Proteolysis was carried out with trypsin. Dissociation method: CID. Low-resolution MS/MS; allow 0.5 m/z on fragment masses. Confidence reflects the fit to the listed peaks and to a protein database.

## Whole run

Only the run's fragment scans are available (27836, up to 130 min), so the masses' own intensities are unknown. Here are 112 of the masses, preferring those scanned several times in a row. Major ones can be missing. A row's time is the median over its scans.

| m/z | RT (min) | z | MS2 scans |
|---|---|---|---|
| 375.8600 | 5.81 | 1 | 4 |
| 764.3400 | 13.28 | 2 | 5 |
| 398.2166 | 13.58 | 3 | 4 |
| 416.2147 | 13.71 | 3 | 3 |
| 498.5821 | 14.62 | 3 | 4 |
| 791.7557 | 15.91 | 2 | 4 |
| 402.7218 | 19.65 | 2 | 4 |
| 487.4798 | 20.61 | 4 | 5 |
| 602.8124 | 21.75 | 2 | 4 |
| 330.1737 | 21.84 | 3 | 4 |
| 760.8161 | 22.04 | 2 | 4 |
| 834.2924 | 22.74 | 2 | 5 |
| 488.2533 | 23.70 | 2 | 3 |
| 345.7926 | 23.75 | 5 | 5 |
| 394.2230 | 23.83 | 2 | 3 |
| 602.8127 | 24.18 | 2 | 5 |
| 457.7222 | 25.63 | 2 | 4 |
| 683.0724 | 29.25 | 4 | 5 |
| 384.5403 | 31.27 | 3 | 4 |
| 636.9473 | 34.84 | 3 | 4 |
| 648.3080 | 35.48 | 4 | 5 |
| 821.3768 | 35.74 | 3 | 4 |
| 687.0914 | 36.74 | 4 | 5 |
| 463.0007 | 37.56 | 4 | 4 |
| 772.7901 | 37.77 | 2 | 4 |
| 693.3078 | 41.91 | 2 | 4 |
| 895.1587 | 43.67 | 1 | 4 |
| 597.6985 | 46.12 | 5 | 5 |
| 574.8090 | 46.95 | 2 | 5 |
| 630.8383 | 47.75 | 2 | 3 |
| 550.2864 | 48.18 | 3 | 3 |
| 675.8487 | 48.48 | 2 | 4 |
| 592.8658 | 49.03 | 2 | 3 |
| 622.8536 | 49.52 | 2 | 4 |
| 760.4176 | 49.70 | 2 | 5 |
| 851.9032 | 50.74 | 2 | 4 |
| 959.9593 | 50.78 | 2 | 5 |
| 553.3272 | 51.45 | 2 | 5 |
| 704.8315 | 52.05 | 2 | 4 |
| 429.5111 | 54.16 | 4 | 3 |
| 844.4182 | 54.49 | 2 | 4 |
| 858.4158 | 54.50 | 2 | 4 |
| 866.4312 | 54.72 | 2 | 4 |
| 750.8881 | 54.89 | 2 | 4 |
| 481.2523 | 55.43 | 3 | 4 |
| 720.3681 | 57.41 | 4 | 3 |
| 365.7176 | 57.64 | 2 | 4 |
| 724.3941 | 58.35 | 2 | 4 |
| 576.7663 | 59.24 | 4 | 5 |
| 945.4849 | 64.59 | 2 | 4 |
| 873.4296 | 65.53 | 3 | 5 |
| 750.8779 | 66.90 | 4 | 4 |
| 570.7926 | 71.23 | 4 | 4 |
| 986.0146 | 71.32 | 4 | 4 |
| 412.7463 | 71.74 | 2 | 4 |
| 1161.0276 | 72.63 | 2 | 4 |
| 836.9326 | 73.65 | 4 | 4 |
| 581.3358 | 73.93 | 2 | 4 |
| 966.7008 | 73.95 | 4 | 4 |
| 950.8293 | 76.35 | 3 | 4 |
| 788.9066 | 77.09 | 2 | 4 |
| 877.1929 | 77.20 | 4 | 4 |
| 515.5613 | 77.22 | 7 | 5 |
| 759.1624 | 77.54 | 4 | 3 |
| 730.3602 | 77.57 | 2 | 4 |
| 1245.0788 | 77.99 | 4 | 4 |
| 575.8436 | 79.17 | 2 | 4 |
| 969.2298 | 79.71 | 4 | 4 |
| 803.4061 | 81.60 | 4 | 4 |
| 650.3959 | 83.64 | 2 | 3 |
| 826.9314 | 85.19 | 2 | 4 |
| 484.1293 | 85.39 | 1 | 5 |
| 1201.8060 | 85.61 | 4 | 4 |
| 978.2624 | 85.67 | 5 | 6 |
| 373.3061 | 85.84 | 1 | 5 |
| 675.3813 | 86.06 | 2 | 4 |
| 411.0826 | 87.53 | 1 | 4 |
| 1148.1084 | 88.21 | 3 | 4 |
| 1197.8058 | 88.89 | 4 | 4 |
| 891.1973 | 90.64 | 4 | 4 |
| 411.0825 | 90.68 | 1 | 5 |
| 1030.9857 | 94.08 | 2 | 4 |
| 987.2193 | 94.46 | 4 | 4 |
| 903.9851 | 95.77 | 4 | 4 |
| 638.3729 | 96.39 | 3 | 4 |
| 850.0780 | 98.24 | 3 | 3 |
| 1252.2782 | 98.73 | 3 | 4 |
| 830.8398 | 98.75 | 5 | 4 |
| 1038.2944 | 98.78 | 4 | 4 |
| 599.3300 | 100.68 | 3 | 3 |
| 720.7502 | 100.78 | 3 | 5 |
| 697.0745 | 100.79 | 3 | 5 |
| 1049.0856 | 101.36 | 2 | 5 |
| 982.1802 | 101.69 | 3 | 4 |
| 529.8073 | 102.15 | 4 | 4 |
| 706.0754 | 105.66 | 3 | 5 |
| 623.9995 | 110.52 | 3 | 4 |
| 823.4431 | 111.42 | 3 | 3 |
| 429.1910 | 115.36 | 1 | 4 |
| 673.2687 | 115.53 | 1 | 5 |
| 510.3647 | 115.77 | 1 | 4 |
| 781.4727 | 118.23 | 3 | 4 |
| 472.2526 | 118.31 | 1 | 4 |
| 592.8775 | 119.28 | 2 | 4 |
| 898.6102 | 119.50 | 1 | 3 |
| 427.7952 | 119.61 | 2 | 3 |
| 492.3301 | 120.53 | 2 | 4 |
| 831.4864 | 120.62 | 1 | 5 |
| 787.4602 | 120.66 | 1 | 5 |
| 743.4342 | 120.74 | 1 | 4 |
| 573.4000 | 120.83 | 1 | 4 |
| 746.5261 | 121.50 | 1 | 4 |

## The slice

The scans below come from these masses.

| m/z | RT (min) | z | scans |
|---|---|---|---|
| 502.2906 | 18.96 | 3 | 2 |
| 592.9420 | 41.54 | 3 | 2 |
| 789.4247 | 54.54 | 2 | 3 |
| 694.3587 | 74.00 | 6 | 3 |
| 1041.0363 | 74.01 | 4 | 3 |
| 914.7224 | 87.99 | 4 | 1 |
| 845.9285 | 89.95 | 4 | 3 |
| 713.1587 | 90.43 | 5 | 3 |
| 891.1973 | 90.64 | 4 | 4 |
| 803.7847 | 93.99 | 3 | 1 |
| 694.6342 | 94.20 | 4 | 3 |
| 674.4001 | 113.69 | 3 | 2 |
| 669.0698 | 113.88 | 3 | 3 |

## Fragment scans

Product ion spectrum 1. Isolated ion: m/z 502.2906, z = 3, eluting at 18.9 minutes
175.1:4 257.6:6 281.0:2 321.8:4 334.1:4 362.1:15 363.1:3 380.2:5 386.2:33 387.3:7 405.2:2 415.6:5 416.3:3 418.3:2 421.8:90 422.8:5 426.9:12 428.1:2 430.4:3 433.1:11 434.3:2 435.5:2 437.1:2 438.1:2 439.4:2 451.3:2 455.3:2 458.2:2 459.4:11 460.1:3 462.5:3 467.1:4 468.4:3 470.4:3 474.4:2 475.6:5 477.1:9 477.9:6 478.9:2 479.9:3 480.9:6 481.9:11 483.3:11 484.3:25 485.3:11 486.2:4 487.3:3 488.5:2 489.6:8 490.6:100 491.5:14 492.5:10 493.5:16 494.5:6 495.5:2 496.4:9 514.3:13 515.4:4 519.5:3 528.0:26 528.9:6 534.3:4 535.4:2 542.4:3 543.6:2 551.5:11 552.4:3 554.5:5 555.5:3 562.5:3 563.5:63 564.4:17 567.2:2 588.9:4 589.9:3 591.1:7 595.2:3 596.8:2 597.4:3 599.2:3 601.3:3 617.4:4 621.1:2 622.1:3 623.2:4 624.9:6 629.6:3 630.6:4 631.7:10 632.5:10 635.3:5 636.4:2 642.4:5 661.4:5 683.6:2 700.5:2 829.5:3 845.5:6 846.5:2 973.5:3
Ranked matches:
  ELHATTPLKKPNR 0.99
Labelled peaks:
175.1	y1
362.1	b3-H2O
363.1	b3-H2O M+1
380.2	b3
386.2	y3
387.3	y3 M+1
421.8	y11(3+)
426.9	y7(2+)
433.1	b4-H2O
434.3	b4-H2O M+1
451.3	b4
459.4	y12(3+)
477.1	y8(2+)
514.3	y4
515.4	y4 M+1
528.0	y9(2+)
551.5	b10-H2O(2+)
563.5	y10(2+)
631.7	y11(2+)
642.4	y5

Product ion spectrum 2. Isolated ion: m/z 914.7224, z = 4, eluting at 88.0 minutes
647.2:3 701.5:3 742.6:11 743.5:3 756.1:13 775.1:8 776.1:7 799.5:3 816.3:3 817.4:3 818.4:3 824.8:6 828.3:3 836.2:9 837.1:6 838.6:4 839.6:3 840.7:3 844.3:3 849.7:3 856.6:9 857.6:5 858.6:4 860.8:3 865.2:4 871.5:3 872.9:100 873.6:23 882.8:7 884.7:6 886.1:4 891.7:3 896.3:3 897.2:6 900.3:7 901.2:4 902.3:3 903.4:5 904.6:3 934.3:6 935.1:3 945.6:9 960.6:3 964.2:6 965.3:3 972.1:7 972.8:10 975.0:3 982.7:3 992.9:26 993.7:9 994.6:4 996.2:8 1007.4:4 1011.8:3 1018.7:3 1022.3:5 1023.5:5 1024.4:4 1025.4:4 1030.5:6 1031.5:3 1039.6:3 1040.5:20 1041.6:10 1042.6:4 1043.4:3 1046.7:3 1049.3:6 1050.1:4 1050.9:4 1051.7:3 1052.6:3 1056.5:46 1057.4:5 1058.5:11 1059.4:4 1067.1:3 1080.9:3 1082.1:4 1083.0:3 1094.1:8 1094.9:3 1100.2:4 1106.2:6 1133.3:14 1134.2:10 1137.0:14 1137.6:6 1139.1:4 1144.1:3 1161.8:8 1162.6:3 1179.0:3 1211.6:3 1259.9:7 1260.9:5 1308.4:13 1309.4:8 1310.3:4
Ranked matches:
  LQVAAGMANPSPPVGPALGQQGVNIMEFC(cam)KAFNAK(ac) via the M+1 peak 0.30
  LQVAAGMANPSPPVGPALGQQGVNIMEFC(cam)K(ac)AFN(deam)AK 0.15
  LQVAAGMANPSPPVGPALGQQGVNIMEFC(cam)K(ac)AFNAK via the M+1 peak 0.10
  LQVAAGMANPSPPVGPALGQQGVN(deam)IMEFC(cam)K(ac)AFNAK 0.10
Labelled peaks for the leading candidate:
742.6	b8
743.5	b8 M+1
756.1	y20(3+)
836.2	y14(2+)
856.6	b9
857.6	b9 M+1
872.9	y24(3+)
992.9	y17(2+)
1040.5	b11
1041.6	b11 M+1
1058.5	y30(3+)
1133.3	y20(2+)
1137.6	b12
1161.8	y21(2+)
1308.4	y24(2+)

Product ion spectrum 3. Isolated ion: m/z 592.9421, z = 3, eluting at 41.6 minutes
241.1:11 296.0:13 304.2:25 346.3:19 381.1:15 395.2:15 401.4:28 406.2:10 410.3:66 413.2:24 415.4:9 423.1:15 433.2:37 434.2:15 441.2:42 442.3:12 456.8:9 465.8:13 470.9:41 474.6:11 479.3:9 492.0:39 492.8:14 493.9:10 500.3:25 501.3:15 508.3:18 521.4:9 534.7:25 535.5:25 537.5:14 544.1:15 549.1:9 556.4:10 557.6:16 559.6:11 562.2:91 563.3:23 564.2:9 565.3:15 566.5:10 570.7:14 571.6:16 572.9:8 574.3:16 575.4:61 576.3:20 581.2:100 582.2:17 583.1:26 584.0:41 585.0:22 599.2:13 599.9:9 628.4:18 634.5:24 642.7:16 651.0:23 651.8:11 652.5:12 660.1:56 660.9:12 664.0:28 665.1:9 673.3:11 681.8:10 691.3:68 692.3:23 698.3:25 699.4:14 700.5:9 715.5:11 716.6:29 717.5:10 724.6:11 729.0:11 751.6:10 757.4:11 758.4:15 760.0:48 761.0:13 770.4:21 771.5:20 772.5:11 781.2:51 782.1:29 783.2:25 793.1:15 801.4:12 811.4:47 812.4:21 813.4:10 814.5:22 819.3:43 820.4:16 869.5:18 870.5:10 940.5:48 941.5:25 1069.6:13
Ranked matches:
  EESIKELEQEEEER 0.99
Labelled peaks:
241.1	b2-H2O
304.2	y2
410.3	y6(2+)
415.4	b7(2+)
433.2	y3
441.2	b4-H2O
442.3	b4-H2O M+1
470.9	b8-H2O(2+)
562.2	y4
563.3	y4 M+1
660.1	y10(2+)
673.3	y5-H2O or b11(2+)
691.3	y5
692.3	y5 M+1
698.3	b6-H2O
699.4	b6-H2O M+1
716.6	y11(2+)
760.0	y12(2+)
811.4	b7-H2O
812.4	b7-H2O M+1
819.3	y6
820.4	y6 M+1
940.5	b8-H2O
941.5	b8-H2O M+1

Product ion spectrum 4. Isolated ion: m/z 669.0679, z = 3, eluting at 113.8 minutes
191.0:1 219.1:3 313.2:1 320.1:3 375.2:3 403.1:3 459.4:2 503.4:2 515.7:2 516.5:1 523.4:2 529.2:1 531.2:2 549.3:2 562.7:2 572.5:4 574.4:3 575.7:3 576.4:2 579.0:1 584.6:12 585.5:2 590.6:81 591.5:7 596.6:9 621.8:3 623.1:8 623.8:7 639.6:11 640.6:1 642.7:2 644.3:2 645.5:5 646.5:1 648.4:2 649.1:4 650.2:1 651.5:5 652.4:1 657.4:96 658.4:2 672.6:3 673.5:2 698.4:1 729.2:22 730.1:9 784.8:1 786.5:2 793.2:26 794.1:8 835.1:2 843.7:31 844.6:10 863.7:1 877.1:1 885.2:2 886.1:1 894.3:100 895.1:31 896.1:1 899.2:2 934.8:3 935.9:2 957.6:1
Ranked matches:
  AFTTQLTVLLMLVAKLSR 0.99
Labelled peaks:
219.1	b2
320.1	b3
375.2	y3
403.1	b4-H2O
531.2	b5-H2O
549.3	b5
572.5	y10(2+)
574.4	y5
590.6	y16-H2O(3+)
596.6	y16(3+)
621.8	y11(2+)
639.6	y17-H2O(3+)
672.6	y12(2+)
729.2	y13(2+)
793.2	y14(2+)
843.7	y15(2+)
894.3	y16(2+)

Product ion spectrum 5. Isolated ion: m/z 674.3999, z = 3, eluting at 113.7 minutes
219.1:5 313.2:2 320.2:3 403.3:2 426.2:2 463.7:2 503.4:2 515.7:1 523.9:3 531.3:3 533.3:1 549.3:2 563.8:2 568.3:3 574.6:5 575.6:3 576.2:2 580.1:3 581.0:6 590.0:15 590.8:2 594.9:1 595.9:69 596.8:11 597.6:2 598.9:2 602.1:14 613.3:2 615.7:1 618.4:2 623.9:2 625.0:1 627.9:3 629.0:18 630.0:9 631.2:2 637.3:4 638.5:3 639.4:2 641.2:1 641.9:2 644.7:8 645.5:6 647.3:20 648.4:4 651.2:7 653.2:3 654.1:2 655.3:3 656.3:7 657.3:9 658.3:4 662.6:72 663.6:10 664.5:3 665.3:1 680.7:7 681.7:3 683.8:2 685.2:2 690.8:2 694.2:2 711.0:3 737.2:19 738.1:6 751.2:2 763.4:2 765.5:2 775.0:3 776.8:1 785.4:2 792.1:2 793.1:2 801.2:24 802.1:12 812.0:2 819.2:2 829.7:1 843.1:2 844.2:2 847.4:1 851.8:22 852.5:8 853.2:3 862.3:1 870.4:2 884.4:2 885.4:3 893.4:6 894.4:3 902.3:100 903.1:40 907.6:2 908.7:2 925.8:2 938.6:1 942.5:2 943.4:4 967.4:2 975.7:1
Against scan 4, this peptide measures about 16.00 Da heavier. The peaks in common include scan 4's b2, b3 and b5. Shifted by that mass, divided by the ion's charge: that scan's y13(2+) to 737.2, y14(2+) to 801.2, y15(2+) to 851.8, y16(2+) to 902.3, y16(3+) to 602.1.
Ranked matches:
  AFTTQLTVLLM(ox)LVAKLSR 0.99
Labelled peaks:
219.1	b2
320.2	b3
503.4	y4
523.9	y9(2+)
531.3	b5-H2O
549.3	b5
595.9	y16-H2O(3+)
602.1	y16(3+)
662.6	b6
663.6	b6 M+1
737.2	y13(2+)
801.2	y14(2+)
851.8	y15(2+)
902.3	y16(2+)

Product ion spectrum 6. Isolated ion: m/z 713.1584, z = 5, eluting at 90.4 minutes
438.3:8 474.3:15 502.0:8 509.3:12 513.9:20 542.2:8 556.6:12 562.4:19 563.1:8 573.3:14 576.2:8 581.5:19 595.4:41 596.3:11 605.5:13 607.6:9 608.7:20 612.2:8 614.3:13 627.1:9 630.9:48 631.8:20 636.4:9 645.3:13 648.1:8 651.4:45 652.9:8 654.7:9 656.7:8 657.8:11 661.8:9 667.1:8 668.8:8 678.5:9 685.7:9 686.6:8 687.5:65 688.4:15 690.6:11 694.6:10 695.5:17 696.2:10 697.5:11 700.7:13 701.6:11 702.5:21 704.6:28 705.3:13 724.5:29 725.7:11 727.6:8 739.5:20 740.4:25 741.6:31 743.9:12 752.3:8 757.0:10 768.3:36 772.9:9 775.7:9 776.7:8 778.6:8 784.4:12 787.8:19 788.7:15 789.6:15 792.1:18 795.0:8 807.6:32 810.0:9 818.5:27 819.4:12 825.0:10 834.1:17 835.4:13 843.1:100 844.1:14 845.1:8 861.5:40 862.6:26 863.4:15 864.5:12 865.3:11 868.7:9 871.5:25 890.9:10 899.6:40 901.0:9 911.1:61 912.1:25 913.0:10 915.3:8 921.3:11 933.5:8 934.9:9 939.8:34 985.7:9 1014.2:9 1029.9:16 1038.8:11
Ranked matches:
  RAVEGTPFEC(cam)LKDAFVGPTLIAYSMEHPGAAAR 0.90
Labelled peaks:
542.2	y6
595.4	y11(2+)
614.3	b6
630.9	b11(2+) or y12(2+)
768.3	y22(3+) or b21(3+)
843.1	y16(2+)
861.5	b15(2+)
871.5	y17(2+)
911.1	b16(2+)
939.8	b17(2+)
1038.8	b19(2+)

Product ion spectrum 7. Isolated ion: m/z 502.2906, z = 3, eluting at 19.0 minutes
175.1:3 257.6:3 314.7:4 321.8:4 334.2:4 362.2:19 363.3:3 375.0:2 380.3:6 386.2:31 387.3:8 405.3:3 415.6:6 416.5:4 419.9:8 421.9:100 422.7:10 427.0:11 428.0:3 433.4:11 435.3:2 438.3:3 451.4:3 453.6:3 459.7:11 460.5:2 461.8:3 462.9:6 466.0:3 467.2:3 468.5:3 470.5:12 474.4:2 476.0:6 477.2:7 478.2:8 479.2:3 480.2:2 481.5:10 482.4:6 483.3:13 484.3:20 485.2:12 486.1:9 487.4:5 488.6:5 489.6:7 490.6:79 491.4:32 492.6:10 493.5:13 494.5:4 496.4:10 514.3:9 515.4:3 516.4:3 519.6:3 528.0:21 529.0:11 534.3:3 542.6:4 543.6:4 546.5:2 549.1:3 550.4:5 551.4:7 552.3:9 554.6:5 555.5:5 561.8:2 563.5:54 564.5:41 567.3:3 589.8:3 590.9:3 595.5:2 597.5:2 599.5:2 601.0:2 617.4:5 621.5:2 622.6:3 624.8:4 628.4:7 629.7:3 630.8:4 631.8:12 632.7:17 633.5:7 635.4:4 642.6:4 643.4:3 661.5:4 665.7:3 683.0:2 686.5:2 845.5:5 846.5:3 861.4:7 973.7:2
Same precursor as scan 1 and at about the same time. Shared peaks include scan 1's y4, y5, y7(2+), y9(2+), y10(2+), y11(2+), y11(3+) and y12(3+).
Ranked matches:
  ELHATTPLKKPNR 0.99
Labelled peaks:
175.1	y1
362.2	b3-H2O
363.3	b3-H2O M+1
380.3	b3
386.2	y3
387.3	y3 M+1
421.9	y11(3+)
427.0	y7(2+)
433.4	b4-H2O
451.4	b4
459.7	y12(3+)
514.3	y4
515.4	y4 M+1
528.0	y9(2+)
552.3	b5
563.5	y10(2+)
631.8	y11(2+)
642.6	y5

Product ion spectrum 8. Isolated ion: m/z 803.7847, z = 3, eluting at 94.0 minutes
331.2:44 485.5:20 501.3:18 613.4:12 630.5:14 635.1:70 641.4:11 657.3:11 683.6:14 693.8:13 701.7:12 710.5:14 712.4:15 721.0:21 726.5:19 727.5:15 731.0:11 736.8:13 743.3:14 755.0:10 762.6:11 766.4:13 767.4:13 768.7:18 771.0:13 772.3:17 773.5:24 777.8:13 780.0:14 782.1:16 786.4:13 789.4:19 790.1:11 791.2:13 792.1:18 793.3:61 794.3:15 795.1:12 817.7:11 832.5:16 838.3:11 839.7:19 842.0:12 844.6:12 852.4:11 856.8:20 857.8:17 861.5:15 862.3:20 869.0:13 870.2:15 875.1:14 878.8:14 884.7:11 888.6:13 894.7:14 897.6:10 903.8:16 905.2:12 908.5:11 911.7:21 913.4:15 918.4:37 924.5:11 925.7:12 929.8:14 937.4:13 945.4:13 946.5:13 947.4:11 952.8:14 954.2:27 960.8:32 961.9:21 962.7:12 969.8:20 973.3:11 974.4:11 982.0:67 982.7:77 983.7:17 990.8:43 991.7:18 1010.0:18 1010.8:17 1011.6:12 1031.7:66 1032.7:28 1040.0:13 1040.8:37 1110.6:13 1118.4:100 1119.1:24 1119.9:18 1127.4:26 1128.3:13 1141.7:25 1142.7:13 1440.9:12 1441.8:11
Ranked matches:
  C(cam)GIVGAIAQRDVAEILLEGLRR 0.65
  C(cam)GIVGAVAQRDIAEILIEGLRR 0.35
Another sequence also explains some of the peaks.
Labelled peaks for the leading candidate:
331.2	y2 or b3
501.3	y4
630.5	y5
635.1	y11(2+)
721.0	b14(2+)
743.3	y6
777.8	b15(2+)
856.8	y7
870.2	y15(2+)
969.8	y8
990.8	y18(2+)
1040.0	b20(2+) or y19(2+)
1118.4	b21(2+)
1141.7	b11
1142.7	b11 M+1
1440.9	b14
1441.8	b14 M+1

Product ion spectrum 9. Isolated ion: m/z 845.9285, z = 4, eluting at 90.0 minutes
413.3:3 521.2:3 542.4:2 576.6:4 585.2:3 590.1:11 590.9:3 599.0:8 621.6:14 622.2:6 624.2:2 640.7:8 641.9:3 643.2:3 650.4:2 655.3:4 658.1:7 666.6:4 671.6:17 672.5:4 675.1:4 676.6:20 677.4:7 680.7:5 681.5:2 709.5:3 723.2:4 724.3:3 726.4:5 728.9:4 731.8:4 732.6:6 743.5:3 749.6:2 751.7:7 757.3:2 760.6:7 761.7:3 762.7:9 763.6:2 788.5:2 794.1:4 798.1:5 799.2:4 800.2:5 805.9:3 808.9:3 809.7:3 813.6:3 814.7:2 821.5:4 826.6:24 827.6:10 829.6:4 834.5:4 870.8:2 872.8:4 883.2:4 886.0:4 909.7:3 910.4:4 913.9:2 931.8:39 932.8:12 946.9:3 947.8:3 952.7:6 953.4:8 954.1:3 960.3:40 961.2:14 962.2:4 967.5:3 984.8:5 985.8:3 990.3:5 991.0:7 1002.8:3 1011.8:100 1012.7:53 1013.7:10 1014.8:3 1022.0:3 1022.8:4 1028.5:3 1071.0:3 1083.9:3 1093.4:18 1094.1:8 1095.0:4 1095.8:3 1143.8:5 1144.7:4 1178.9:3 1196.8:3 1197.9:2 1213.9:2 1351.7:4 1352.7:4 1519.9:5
Ranked matches:
  LGELLEALKQTYCGPIGAEYMHITSTEEKR 0.99
Labelled peaks:
413.3	b4
590.1	b11-H2O(2+)
599.0	b11(2+)
621.6	y16(3+)
655.3	b6
671.6	b12-H2O(2+)
726.4	b7
762.7	y20(3+) or y12(2+)
826.6	y14(2+)
931.8	y16(2+)
960.3	y17(2+)
967.5	b9
1011.8	y18(2+)
1093.4	y19(2+)
1196.8	b11
1197.9	b11 M+1
1519.9	b14

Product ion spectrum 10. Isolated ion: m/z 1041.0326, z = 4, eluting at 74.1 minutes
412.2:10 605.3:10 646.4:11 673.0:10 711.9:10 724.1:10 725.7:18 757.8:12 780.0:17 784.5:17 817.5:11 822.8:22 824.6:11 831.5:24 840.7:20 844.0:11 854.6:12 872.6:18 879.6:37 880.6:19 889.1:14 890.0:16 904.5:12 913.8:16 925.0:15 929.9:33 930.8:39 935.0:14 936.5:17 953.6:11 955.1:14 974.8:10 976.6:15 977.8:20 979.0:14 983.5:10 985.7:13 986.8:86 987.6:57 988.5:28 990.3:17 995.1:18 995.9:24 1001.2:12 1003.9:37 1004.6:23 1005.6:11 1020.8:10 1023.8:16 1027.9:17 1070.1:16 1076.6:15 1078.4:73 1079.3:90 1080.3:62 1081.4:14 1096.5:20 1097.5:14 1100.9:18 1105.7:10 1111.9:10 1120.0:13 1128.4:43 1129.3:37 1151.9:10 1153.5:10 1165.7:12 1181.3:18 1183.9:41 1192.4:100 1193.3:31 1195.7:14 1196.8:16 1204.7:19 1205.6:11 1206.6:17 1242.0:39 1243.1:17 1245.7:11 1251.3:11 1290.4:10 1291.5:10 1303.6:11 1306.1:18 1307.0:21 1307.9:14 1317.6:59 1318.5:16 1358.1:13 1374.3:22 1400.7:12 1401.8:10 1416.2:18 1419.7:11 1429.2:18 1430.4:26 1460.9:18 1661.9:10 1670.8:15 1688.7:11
Ranked matches:
  IVSEFGRDANDTGSTEVQVALLTAQINHLQGHFAEHKK 0.99
Labelled peaks:
412.2	y3
879.6	y15(2+)
890.0	b17(2+)
904.5	b8
929.9	y16(2+)
936.5	y8-NH3
953.6	y8
986.8	y27(3+) or y17(2+)
1003.9	b19(2+)
1078.4	y19(2+)
1128.4	y20(2+)
1192.4	y21(2+)
1204.7	b11
1205.6	b11 M+1
1242.0	y22(2+)
1429.2	y26(2+)

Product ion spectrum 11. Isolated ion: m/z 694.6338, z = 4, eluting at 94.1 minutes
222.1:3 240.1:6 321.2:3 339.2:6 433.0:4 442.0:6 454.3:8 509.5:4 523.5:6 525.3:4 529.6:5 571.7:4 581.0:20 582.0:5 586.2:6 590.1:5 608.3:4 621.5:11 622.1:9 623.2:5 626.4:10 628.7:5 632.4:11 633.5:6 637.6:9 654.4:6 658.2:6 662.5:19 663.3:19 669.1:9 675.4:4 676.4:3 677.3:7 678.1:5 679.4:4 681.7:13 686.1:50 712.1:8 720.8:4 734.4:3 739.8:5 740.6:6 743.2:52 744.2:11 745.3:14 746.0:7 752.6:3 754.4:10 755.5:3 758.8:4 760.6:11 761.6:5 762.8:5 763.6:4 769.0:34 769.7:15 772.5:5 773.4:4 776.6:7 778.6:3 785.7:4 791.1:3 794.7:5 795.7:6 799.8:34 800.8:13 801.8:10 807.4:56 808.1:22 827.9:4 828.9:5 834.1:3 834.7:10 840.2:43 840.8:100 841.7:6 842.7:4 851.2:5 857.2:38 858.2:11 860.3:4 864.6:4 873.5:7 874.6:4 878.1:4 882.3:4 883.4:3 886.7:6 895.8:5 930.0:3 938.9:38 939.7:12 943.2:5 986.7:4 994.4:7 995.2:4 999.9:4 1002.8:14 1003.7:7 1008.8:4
Ranked matches:
  EKVDATKQYDINEAIALLKELATAK 0.99
Labelled peaks:
621.5	y12(2+)
626.4	b6-H2O or y17(3+)
632.4	y6
633.5	y6 M+1
669.1	y18(3+)
686.1	y13(2+)
743.2	y14(2+)
745.3	y20(3+)
754.4	b7-H2O
755.5	b7-H2O M+1
760.6	y7
761.6	y7 M+1
769.0	y21(3+)
772.5	b7
799.8	y15(2+)
807.4	y22(3+)
840.2	y23(3+)
857.2	y16(2+)
873.5	y8
874.6	y8 M+1
938.9	y17(2+)
986.7	y9
1002.8	y18(2+)

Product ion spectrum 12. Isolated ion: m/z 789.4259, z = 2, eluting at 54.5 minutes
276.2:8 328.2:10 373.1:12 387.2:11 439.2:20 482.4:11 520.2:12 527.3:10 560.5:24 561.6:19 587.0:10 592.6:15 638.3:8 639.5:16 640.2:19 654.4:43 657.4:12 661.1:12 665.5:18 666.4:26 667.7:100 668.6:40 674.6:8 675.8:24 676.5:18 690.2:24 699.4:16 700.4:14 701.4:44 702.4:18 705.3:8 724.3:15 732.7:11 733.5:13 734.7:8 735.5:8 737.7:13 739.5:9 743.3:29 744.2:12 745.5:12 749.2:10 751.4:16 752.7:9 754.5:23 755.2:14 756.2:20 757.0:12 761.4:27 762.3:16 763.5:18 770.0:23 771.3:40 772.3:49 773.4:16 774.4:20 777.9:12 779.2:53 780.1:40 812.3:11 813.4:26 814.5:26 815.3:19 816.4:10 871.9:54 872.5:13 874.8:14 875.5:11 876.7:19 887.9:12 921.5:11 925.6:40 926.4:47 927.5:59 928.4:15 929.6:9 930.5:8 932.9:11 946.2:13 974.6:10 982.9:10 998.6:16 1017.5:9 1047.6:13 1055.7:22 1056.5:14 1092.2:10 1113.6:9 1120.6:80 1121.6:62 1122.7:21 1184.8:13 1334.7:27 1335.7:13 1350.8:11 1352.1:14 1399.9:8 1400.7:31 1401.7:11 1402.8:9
Ranked matches:
  ILTEPNASITVQ(deam)YK 0.80
  ILTEPNASITVQYK via the M+1 peak 0.10
The 1 Da shift has two readings: isotope or deamidation.
Labelled peaks for the leading candidate:
328.2	b3
439.2	y3 or b4-H2O
520.2	y4-H2O
676.5	y12(2+)
735.5	y6-NH3
739.5	b7
921.5	b9-H2O
1121.6	y10
1122.7	y10 M+1

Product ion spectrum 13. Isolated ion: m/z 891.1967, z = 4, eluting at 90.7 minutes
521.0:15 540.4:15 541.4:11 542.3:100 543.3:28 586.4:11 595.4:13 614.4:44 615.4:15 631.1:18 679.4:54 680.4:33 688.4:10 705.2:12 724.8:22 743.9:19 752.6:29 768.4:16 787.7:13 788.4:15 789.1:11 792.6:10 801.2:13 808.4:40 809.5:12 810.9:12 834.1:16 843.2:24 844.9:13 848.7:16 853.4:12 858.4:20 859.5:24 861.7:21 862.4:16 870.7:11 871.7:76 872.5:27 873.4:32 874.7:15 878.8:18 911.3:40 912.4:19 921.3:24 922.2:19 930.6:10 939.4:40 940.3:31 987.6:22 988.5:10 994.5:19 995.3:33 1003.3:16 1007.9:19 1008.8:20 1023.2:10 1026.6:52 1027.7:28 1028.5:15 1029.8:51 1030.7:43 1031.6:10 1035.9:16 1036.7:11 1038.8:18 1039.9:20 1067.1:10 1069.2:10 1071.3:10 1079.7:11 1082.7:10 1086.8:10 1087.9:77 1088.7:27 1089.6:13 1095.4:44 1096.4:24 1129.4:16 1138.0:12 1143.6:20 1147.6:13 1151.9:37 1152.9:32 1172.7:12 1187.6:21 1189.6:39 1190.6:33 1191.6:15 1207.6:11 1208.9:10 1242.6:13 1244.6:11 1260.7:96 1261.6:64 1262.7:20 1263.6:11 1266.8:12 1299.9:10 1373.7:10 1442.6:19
The same neutral mass as scan 6, at another charge and at about the same time. The peaks in common include scan 6's b6, b15(2+), b16(2+), b19(2+), y6, y16(2+) and y17(2+).
Ranked matches:
  RAVEGTPFEC(cam)LKDAFVGPTLIAYSMEHPGAAAR 0.99
Labelled peaks:
542.3	y6
543.3	y6 M+1
614.4	b6
615.4	b6 M+1
679.4	y7
752.6	b13(2+)
808.4	y8
809.5	y8 M+1
843.2	y16(2+)
861.7	b15(2+)
871.7	y17(2+)
911.3	b16(2+)
939.4	y9 or b17(2+)
987.6	b9
988.5	b9 M+1
994.5	y19(2+)
1026.6	y10
1027.7	y10 M+1
1029.8	b19-H2O(2+) or y20(2+)
1038.8	b19(2+)
1087.9	y21(2+)
1095.4	b20(2+)
1147.6	b10
1151.9	y22(2+) or b21(2+)
1189.6	y11
1190.6	y11 M+1
1242.6	b11-H2O or y12-H2O
1260.7	b11 or y12
1373.7	y13

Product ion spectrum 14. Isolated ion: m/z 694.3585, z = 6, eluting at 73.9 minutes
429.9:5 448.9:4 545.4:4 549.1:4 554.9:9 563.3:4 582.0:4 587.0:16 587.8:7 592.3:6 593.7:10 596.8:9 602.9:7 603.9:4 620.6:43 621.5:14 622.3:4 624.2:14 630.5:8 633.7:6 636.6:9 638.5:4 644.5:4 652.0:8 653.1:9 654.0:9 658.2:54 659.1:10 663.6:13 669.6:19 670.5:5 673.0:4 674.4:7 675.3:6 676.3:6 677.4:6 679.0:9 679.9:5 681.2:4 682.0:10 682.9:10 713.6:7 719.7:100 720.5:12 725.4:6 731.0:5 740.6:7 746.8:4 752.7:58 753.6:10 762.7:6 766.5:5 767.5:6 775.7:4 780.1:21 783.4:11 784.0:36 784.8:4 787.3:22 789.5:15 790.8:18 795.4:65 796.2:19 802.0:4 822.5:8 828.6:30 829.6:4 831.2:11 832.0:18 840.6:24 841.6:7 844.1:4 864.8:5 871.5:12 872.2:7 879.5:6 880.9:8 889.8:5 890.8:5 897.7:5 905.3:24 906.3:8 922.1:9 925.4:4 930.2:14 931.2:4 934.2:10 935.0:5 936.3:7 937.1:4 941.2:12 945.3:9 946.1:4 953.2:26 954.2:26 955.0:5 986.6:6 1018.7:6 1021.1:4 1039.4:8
Ranked matches:
  IVSEFGRDANDTGSTEVQVALLTAQINHLQGHFAEHKK 0.99
Labelled peaks:
682.0	b13(2+)
719.7	y19(3+)
752.7	y20(3+)
780.1	y13(2+)
789.5	b7
795.4	y21(3+)
828.6	y22(3+)
840.6	b16(2+)
954.2	b18(2+)

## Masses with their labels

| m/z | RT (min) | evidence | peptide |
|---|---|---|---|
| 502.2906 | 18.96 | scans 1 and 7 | ELHATTPLKKPNR |
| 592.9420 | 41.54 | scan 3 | EESIKELEQEEEER |
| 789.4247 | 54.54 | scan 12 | ILTEPNASITVQ(deam)YK (uncertain) |
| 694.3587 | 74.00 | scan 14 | IVSEFGRDANDTGSTEVQVALLTAQINHLQGHFAEHKK |
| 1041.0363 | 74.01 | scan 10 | IVSEFGRDANDTGSTEVQVALLTAQINHLQGHFAEHKK |
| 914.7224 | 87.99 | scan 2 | LQVAAGMANPSPPVGPALGQQGVNIMEFC(cam)KAFNAK(ac) via the M+1 peak (only a guess) |
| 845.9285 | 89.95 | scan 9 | LGELLEALKQTYCGPIGAEYMHITSTEEKR |
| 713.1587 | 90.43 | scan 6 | RAVEGTPFEC(cam)LKDAFVGPTLIAYSMEHPGAAAR |
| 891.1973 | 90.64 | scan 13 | RAVEGTPFEC(cam)LKDAFVGPTLIAYSMEHPGAAAR |
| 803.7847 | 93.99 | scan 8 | C(cam)GIVGAIAQRDVAEILLEGLRR (uncertain) |
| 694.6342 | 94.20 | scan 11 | EKVDATKQYDINEAIALLKELATAK |
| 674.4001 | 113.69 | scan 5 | AFTTQLTVLLM(ox)LVAKLSR |
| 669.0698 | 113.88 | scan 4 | AFTTQLTVLLMLVAKLSR |